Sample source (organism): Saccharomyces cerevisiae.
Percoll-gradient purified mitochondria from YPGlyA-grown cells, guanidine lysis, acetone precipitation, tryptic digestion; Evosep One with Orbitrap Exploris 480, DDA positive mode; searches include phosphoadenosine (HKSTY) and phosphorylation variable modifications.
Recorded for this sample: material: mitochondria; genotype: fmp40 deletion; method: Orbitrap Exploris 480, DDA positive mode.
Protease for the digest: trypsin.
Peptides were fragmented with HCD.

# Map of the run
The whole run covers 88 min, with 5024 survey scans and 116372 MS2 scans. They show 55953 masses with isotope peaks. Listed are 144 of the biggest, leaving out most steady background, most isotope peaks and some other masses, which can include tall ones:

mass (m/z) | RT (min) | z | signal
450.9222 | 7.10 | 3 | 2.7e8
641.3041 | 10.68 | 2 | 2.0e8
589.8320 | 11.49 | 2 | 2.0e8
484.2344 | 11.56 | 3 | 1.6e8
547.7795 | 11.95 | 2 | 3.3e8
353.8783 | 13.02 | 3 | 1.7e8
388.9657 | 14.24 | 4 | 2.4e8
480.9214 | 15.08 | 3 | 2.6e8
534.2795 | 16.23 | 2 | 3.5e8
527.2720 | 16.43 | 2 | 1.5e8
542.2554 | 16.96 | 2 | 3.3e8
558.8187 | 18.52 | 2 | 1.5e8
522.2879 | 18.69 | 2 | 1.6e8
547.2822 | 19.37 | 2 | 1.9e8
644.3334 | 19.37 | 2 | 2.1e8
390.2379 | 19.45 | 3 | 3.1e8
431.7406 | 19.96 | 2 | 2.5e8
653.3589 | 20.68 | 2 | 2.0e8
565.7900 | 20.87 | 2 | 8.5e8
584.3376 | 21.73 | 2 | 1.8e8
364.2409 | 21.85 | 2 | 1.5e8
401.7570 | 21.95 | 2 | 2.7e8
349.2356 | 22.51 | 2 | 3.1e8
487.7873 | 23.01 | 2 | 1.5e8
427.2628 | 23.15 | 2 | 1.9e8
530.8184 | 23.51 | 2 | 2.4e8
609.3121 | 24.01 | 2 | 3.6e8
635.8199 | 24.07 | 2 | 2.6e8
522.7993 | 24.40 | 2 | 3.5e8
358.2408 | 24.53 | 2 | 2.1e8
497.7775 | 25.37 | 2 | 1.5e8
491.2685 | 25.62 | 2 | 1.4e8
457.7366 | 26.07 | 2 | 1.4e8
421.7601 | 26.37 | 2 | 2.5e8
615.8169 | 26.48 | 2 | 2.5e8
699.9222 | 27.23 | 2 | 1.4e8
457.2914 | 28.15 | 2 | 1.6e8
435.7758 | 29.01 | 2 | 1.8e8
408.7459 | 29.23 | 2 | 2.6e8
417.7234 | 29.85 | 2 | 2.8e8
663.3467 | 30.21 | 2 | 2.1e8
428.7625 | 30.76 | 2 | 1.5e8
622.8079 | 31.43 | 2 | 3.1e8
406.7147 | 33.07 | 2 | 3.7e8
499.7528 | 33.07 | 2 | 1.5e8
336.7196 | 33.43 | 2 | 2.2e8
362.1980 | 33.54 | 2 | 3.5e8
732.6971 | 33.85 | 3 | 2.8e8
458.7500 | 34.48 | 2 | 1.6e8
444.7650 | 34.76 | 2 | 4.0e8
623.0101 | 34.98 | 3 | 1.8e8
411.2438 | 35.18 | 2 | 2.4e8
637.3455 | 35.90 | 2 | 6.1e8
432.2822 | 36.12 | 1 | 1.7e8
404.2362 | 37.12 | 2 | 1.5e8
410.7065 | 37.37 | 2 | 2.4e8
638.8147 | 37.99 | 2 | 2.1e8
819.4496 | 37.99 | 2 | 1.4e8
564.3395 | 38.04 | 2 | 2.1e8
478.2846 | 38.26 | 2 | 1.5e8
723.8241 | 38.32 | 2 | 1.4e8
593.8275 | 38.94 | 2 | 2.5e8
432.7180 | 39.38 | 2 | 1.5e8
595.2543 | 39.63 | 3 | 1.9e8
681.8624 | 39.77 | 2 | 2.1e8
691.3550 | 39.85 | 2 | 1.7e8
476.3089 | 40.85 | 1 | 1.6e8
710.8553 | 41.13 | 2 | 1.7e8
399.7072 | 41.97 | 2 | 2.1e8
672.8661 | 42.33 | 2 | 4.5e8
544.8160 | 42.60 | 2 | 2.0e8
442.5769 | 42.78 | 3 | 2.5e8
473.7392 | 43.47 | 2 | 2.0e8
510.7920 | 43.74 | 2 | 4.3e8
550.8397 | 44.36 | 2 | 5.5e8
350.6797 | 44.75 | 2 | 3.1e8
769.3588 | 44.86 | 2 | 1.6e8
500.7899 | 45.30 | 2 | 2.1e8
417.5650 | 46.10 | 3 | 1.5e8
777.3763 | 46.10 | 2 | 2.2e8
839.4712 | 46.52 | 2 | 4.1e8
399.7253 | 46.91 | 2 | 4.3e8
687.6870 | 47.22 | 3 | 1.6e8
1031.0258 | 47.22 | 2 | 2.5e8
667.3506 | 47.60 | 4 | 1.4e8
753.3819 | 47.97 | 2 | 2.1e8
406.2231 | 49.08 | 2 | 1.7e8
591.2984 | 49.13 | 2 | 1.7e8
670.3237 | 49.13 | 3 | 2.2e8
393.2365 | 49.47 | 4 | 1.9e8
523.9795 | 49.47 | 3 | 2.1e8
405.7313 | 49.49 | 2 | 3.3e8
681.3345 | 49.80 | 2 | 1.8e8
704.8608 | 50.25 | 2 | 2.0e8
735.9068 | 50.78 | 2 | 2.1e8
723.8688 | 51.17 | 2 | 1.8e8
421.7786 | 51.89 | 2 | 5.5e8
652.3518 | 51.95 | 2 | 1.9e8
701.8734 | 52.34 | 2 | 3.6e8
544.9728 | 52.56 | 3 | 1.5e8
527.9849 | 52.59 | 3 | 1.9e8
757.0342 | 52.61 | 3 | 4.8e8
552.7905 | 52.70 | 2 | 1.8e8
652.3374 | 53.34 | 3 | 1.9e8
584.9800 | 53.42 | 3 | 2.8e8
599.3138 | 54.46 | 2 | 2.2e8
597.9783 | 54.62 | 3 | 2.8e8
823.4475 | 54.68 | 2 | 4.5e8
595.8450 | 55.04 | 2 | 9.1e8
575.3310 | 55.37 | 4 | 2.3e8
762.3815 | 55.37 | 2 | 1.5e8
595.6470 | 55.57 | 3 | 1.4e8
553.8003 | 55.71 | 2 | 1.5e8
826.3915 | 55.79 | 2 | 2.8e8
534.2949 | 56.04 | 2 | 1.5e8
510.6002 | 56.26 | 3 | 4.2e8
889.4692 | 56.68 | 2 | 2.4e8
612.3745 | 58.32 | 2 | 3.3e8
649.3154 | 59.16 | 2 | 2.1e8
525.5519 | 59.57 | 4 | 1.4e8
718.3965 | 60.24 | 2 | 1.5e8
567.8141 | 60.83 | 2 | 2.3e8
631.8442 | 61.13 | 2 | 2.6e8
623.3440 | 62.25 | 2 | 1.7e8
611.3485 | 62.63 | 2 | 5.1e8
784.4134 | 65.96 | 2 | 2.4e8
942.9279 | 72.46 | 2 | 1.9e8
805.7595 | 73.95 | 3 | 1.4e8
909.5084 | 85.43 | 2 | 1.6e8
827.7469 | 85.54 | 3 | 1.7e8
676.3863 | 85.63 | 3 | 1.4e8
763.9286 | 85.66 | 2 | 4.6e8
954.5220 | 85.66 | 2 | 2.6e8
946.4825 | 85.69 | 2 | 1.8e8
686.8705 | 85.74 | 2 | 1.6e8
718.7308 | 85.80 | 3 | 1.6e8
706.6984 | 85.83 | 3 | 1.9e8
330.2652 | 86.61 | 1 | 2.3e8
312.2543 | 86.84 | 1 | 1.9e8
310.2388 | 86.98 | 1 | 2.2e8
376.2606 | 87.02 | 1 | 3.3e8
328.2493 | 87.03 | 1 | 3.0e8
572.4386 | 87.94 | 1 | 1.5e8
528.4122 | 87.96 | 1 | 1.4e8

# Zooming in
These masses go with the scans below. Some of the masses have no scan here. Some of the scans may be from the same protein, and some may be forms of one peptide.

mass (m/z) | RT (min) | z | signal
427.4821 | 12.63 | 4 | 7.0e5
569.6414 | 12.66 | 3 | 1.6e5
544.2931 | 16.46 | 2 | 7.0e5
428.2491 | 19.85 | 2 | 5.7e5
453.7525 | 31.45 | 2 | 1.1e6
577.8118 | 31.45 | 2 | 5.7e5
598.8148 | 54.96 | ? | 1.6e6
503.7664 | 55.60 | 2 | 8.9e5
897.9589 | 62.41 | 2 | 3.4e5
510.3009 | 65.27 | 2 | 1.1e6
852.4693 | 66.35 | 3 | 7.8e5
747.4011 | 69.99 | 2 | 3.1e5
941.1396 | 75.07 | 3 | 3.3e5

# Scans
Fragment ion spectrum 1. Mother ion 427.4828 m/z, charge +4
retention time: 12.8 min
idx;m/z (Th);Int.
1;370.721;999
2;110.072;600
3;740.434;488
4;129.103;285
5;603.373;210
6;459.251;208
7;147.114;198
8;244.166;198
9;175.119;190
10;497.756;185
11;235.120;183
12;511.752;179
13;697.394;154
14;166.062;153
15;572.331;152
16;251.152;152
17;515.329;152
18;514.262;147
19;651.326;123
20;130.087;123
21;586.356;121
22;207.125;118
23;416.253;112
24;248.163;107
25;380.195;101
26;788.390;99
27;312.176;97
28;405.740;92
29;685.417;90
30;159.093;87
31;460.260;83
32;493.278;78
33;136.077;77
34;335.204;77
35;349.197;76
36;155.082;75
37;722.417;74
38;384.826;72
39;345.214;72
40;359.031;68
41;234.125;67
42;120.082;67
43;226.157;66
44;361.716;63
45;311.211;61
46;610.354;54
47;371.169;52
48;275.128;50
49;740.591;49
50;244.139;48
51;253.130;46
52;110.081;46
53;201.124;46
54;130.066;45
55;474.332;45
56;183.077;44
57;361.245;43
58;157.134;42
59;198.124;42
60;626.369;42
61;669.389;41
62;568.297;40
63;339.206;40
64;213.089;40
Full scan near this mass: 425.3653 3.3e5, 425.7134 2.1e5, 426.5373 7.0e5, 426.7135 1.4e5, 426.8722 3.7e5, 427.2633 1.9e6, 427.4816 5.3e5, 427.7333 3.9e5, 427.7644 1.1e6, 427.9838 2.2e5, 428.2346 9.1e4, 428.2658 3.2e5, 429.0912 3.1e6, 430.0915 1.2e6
Annotated peaks: {"175.119": "y1", "312.176": "y2", "459.251": "y3", "572.331": "y4", "685.417": "y5", "460.260": "y7 2+", "514.262": "b4", "651.326": "b5", "788.390": "b6", "511.752": "b8 2+", "568.297": "b9 2+", "110.072": "imm H", "120.082": "imm F"}
ID: LREDHHPHLIFHR
Estimated confidence: confident
Probably co-isolated: IHELLTK/2 at m/z 427.26, with y1 147.114, y2 248.163, b2 251.152, y3 361.245, b3 380.195, y4 474.332, b4 493.278, y5 603.373, y6 740.434

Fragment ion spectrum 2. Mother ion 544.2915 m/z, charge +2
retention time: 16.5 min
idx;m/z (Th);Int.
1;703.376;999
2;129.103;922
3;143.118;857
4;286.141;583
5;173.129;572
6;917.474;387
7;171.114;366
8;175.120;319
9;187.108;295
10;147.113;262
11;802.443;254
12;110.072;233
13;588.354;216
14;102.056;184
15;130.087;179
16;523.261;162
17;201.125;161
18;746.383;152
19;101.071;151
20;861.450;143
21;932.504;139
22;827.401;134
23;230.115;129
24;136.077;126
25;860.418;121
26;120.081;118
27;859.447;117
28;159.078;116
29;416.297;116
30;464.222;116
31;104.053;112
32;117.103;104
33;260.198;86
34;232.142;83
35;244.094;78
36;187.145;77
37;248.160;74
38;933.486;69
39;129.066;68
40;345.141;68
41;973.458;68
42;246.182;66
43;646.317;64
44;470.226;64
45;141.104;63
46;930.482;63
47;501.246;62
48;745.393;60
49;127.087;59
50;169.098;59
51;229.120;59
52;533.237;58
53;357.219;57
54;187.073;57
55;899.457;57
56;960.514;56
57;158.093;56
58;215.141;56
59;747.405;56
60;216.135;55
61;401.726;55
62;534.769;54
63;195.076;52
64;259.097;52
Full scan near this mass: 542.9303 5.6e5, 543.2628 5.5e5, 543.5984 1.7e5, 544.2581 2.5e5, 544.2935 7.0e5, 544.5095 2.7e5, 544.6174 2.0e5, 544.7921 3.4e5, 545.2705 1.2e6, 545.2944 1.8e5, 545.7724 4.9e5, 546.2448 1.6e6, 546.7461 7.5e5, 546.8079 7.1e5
Annotated peaks: no ion series assigned
ID: no peptide assigned

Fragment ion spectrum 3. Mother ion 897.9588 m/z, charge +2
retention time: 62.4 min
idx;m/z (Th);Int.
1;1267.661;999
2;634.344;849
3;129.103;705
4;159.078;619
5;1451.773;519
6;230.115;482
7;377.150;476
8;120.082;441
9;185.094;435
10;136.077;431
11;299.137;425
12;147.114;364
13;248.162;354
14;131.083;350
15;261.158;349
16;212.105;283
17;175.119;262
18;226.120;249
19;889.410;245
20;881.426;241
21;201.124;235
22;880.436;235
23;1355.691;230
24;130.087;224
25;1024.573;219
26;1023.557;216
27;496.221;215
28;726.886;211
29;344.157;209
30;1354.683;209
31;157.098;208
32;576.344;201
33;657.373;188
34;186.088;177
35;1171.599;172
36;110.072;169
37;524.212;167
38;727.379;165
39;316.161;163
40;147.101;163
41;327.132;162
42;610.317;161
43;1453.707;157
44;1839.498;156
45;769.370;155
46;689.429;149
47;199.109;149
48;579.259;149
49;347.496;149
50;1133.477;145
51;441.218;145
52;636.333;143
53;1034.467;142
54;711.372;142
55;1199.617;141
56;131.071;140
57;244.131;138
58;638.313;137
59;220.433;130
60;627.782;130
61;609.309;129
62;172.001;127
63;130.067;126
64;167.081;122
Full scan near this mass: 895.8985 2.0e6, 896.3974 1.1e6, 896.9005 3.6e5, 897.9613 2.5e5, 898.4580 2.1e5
Annotated peaks: {"147.114": "y1", "248.162": "y2", "576.344": "y5", "689.429": "y6", "1023.557": "y9", "1267.661": "y11", "634.344": "y11 2+", "1354.683": "y12", "1451.773": "y13", "159.078": "b2", "230.115": "b3", "344.157": "b4", "441.218": "b5", "129.103": "y1-H2O", "130.087": "y1-NH3", "212.105": "b3-H2O", "327.132": "b4-NH3", "131.083": "a2", "157.098": "int PS-CO", "185.094": "int PS", "186.088": "int AN", "299.137": "int NPS", "579.259": "int PFGNY", "120.082": "imm F", "136.077": "imm Y", "1355.691": "y12 M+1"}
ID: SAANPSPFGNYLNTITK
Estimated confidence: confident

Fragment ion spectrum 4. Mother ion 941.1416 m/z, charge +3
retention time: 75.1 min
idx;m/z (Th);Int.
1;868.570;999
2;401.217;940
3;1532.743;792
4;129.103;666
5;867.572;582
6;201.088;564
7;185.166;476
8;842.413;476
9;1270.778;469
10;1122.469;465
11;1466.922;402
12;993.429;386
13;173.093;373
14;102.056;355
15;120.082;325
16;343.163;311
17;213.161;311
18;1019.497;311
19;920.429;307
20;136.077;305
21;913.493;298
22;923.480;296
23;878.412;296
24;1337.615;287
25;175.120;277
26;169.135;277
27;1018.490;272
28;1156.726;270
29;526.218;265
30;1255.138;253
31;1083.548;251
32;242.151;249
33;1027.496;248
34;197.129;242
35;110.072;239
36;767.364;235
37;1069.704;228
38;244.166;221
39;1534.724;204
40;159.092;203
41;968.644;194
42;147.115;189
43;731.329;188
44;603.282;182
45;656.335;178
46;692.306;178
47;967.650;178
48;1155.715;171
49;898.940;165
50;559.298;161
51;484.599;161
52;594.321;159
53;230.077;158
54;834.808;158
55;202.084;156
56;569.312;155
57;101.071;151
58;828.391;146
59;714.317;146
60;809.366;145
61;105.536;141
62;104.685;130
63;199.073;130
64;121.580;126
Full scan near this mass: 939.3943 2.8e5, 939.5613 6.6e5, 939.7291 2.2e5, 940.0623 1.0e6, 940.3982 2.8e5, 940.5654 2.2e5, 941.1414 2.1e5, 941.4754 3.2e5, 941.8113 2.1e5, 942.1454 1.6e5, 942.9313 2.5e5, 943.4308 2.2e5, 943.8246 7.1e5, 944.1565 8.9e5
Annotated peaks: {"175.120": "y1", "401.217": "y3", "603.282": "y5", "731.329": "y6", "878.412": "y7", "993.429": "y8", "1122.469": "y9", "1532.743": "y13", "1083.548": "y18 2+", "201.088": "b2", "656.335": "b6", "714.317": "y6-NH3", "1018.490": "y17-NH3 2+", "526.218": "b5-NH3", "173.093": "a2", "343.163": "int LDN", "101.071": "imm Q", "102.056": "imm E", "120.082": "imm F", "136.077": "imm Y"}
ID: AELDNLLQYTKPVTLEDFQSDPER
Estimated confidence: probable

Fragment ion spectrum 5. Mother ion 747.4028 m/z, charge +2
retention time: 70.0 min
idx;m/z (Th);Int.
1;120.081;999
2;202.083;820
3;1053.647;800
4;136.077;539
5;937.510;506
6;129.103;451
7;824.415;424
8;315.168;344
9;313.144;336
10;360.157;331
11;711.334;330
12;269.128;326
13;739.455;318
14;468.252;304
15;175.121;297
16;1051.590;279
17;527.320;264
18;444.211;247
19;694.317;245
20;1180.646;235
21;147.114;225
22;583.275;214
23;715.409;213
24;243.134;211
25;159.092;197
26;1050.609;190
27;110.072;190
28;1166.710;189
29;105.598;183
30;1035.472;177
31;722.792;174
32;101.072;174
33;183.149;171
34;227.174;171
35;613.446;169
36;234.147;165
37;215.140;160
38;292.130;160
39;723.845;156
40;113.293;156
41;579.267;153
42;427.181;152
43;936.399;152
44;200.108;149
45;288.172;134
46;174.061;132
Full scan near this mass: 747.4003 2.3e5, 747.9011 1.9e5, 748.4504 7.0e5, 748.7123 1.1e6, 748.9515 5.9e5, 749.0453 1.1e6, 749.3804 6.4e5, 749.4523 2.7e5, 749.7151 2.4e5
Annotated peaks: {"147.114": "y1", "234.147": "y2", "468.252": "y4", "583.275": "y5", "711.334": "y6", "824.415": "y7", "937.510": "y8", "202.083": "b2", "315.168": "b3", "444.211": "b4", "129.103": "y1-H2O", "694.317": "y6-NH3", "427.181": "b4-NH3", "101.072": "imm Q", "136.077": "imm Y"}
ID: SNIELLIQDYASK
Estimated confidence: confident

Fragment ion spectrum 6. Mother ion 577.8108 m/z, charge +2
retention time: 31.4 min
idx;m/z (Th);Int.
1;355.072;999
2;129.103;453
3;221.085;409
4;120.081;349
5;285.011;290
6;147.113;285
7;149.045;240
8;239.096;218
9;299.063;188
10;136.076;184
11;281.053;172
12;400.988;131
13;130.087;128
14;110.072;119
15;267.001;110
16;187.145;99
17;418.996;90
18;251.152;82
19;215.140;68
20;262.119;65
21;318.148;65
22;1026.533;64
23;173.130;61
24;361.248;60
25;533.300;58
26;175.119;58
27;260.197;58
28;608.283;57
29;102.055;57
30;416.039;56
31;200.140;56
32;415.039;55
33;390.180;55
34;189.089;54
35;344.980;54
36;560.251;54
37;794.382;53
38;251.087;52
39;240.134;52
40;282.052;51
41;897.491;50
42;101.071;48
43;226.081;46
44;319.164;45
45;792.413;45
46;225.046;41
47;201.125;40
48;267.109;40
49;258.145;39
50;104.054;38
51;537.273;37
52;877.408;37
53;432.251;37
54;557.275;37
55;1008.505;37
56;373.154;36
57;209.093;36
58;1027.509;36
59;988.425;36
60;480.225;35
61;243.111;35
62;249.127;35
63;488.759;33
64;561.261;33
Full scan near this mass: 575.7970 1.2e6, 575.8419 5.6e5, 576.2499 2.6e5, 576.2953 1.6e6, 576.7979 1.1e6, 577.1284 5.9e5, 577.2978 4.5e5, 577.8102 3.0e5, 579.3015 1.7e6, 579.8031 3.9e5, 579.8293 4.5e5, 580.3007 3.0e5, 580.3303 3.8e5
Annotated peaks: {"147.113": "y1", "260.197": "y2", "361.248": "y3", "897.491": "y7", "1026.533": "y8", "258.145": "b2", "794.382": "b6", "1008.505": "b8", "129.103": "y1-H2O", "130.087": "y1-NH3", "240.134": "b2-H2O", "877.408": "b7-H2O", "102.055": "imm E", "104.054": "imm M", "136.076": "imm Y"}
ID: KEEYMLTIK
Estimated confidence: confident

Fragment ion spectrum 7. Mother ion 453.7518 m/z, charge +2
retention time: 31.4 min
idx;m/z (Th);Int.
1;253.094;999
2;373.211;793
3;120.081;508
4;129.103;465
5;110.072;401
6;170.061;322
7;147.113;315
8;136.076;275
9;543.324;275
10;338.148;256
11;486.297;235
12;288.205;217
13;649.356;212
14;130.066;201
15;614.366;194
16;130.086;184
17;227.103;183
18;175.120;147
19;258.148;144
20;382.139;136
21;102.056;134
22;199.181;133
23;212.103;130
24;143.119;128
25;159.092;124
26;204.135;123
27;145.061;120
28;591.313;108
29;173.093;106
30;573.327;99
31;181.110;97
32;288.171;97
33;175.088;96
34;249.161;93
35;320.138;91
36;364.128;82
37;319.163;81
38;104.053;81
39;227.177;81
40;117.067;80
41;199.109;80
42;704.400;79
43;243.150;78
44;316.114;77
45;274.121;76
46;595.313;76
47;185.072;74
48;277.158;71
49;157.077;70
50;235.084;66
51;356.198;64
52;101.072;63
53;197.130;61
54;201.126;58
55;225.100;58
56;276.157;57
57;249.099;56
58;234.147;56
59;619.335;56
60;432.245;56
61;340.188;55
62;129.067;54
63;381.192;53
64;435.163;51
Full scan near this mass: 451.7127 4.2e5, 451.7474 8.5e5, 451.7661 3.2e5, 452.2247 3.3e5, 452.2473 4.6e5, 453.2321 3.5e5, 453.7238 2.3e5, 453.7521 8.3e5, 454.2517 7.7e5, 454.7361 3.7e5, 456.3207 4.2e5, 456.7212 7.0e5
Annotated peaks: {"147.113": "y1", "276.157": "y2", "373.211": "y3", "486.297": "y4", "649.356": "y5", "145.061": "b2", "258.148": "b3", "129.103": "y1-H2O", "130.086": "y1-NH3", "117.067": "a2", "340.188": "int LPE", "102.056": "imm E", "136.076": "imm Y"}
ID: SGLYLPEK
Estimated confidence: confident

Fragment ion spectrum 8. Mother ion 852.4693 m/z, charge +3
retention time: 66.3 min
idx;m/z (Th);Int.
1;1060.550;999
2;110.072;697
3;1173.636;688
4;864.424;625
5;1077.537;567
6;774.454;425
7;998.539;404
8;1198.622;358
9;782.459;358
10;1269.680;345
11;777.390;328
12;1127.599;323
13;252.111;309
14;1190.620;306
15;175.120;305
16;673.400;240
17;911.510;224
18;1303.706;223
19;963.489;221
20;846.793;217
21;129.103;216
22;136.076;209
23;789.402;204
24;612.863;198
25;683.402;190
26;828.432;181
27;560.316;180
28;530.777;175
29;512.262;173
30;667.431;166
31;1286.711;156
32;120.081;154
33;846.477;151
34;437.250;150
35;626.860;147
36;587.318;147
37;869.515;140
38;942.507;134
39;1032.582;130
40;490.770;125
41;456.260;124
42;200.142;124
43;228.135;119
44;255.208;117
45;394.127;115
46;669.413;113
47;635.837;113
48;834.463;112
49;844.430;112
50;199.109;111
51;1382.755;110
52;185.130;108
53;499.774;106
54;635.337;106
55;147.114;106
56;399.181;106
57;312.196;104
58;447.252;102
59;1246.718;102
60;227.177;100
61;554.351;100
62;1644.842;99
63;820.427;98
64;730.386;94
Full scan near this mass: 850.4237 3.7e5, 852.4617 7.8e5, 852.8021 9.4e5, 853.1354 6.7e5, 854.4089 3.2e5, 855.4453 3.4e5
Annotated peaks: {"175.120": "y1", "560.316": "y5", "673.400": "y6", "774.454": "y7", "911.510": "y8", "456.260": "y8 2+", "998.539": "y9", "499.774": "y9 2+", "1127.599": "y10", "1198.622": "y11", "1269.680": "y12", "635.337": "y12 2+", "1382.755": "y13", "554.351": "b5", "667.431": "b6", "782.459": "b7", "1060.550": "b9", "530.777": "b9 2+", "1173.636": "b10", "587.318": "b10 2+", "1286.711": "b11", "1644.842": "b15", "447.252": "y8-H2O 2+", "490.770": "y9-H2O 2+", "120.081": "b2-NH3 2+", "846.793": "precursor-NH3 3+", "185.130": "int AL", "200.142": "int IN-CO", "227.177": "int II", "228.135": "int IN", "394.127": "int DYD", "110.072": "imm H", "136.076": "imm Y", "635.837": "y12 2+ M+1"}
ID: RVINALDYDIIAAESHTISQAVR
Estimated confidence: probable

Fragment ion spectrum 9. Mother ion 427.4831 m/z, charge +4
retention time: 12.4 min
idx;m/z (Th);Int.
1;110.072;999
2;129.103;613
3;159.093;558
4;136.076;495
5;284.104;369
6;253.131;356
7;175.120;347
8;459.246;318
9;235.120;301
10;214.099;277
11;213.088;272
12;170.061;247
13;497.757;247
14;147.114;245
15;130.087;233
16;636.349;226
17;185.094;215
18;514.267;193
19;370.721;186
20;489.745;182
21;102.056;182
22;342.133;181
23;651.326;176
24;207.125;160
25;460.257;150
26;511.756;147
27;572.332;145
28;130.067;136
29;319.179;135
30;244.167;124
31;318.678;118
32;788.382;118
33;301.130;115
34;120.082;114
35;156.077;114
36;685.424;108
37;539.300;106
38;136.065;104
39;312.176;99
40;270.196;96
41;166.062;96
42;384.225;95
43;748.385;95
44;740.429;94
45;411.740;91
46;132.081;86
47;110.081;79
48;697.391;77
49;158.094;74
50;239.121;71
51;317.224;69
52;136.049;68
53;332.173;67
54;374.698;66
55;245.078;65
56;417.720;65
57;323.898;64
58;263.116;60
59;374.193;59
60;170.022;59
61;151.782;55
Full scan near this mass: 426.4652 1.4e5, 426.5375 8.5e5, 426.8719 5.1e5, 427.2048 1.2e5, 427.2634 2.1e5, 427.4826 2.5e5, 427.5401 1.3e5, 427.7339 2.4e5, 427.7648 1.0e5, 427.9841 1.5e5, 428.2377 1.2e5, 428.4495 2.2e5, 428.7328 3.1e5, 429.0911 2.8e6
The same precursor as scan 1 and at about the same time. Shared peaks include that scan's b5, b6, b8 2+, y1, y2, y3, y4 and y5.
Annotated peaks: {"175.120": "y1", "312.176": "y2", "459.246": "y3", "572.332": "y4", "685.424": "y5", "411.740": "y6 2+", "270.196": "b2", "514.267": "b4", "651.326": "b5", "788.382": "b6", "511.756": "b8 2+", "158.094": "y1-NH3", "102.056": "imm E", "110.072": "imm H", "120.082": "imm F"}
ID: LREDHHPHLIFHR
Estimated confidence: confident

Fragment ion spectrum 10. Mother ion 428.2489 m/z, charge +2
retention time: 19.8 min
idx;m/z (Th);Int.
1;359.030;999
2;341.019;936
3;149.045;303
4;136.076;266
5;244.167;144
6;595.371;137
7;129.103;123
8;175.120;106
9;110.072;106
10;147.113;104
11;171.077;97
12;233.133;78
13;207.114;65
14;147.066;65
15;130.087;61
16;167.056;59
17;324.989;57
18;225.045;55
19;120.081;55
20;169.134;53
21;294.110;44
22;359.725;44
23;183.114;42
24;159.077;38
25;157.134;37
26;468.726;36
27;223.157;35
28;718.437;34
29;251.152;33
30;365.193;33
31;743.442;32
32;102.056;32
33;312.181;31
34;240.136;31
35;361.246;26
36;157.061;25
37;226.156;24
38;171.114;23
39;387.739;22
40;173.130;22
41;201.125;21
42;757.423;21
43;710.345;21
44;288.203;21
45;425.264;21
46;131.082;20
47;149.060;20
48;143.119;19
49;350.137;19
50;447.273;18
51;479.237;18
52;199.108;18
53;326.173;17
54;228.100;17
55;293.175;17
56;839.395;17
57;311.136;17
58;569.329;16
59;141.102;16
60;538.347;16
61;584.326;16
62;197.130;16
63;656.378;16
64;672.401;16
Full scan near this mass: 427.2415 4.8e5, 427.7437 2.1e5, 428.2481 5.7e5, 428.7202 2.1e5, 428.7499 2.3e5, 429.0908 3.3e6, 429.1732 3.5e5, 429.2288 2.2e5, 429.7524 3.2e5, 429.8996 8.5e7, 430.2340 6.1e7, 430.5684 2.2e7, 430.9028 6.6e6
Annotated peaks: {"175.120": "y1", "312.181": "y2", "425.264": "y3", "538.347": "y4", "595.371": "y5", "197.130": "b2-CH4SO", "233.133": "a2", "110.072": "imm H"}
ID: M[+15.9949]IGILHR
Estimated confidence: probable

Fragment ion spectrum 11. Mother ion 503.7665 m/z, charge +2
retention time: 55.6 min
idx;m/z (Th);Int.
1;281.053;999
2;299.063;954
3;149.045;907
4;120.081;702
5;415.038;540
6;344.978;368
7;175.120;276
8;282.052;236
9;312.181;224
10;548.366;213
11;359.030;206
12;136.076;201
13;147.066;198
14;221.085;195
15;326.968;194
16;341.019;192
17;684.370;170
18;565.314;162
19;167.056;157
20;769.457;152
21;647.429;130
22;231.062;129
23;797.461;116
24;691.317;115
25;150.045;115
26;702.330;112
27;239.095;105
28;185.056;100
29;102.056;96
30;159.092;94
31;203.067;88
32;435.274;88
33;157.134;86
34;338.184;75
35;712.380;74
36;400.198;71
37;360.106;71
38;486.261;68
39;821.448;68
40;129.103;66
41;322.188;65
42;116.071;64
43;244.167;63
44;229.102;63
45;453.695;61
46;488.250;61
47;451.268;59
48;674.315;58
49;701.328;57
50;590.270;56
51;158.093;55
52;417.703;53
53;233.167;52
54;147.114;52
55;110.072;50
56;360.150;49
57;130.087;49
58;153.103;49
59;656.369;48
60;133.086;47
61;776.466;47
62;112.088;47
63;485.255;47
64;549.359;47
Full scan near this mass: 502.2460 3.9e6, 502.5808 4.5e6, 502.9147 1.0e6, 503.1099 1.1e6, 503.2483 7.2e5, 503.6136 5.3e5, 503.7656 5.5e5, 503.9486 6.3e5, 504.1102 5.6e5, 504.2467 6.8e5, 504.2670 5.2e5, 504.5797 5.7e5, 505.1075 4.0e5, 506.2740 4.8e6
Annotated peaks: {"175.120": "y1", "322.188": "y2", "435.274": "y3", "548.366": "y4", "647.429": "y5", "776.466": "y6", "231.062": "b2", "360.106": "b3", "158.093": "y1-NH3", "203.067": "a2", "102.056": "imm E", "112.088": "imm R-NH3", "120.081": "imm F"}
ID: DDEVILFR
Estimated confidence: probable

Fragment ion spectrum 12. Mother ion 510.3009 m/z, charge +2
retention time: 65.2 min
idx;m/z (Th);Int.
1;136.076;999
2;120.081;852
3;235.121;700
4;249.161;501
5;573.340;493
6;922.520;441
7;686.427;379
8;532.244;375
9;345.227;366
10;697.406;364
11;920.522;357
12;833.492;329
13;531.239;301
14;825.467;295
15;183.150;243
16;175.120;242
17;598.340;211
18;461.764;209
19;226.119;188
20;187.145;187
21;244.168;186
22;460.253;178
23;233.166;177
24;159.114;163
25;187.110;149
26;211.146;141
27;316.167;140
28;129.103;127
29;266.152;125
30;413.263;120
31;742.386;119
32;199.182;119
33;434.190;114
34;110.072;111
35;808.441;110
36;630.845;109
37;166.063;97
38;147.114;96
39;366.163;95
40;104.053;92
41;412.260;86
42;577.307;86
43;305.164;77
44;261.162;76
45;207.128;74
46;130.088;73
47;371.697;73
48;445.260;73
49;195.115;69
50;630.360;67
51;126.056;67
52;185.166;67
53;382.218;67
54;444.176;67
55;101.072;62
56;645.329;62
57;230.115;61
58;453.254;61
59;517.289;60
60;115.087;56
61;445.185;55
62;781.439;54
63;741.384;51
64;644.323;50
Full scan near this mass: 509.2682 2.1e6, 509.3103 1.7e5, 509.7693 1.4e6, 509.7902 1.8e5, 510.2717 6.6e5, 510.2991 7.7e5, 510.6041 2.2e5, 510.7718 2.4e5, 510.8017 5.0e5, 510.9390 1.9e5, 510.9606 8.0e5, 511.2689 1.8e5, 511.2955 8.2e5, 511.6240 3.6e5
Annotated peaks: {"175.120": "y1", "345.227": "y3", "460.253": "y4", "573.340": "y5", "686.427": "y6", "833.492": "y7", "920.522": "y8", "187.110": "b2", "316.167": "b3-H2O", "159.114": "a2", "120.081": "imm F"}
ID: VSFLLDGLR
Estimated confidence: confident

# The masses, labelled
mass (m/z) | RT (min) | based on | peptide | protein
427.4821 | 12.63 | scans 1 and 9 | LREDHHPHLIFHR | FAU1
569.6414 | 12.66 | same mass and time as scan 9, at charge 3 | LREDHHPHLIFHR | FAU1
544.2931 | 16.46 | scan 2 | unknown | -
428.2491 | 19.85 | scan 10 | M[+15.9949]IGILHR | PKP1
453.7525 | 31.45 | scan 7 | SGLYLPEK | HSP10
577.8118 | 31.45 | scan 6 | KEEYMLTIK | PKP1
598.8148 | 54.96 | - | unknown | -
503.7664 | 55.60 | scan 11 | DDEVILFR | HSP10
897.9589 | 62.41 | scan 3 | SAANPSPFGNYLNTITK | PGS1
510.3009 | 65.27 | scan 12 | VSFLLDGLR | PGS1
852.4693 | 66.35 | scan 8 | RVINALDYDIIAAESHTISQAVR | FAU1
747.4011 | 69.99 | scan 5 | SNIELLIQDYASK | PKP1
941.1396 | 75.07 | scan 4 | AELDNLLQYTKPVTLEDFQSDPER | PGS1

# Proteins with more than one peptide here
- Scans 1, 8 and 9: 2 peptides of 5-formyltetrahydrofolate cyclo-ligase (FAU1, P40099). These scans cover residues 13-35 and 89-101 of its 211 residues.
- Scans 3, 4 and 12: 3 peptides of CDP-diacylglycerol--glycerol-3-phosphate 3-phosphatidyltransferase (PGS1, P25578). These scans cover residues 31-47, 118-126 and 481-504 of its 521 residues.
- Scans 5, 6 and 10: 3 peptides of [Pyruvate dehydrogenase (acetyl-transferring)] kinase 1, mitochondrial (PKP1, P40530). These scans cover residues 39-51, 71-79 and 207-213 of its 394 residues.
- Scans 7 and 11: 2 peptides of 10 kDa heat shock protein, mitochondrial (HSP10, P38910). These scans cover residues 31-38 and 88-95 of its 106 residues.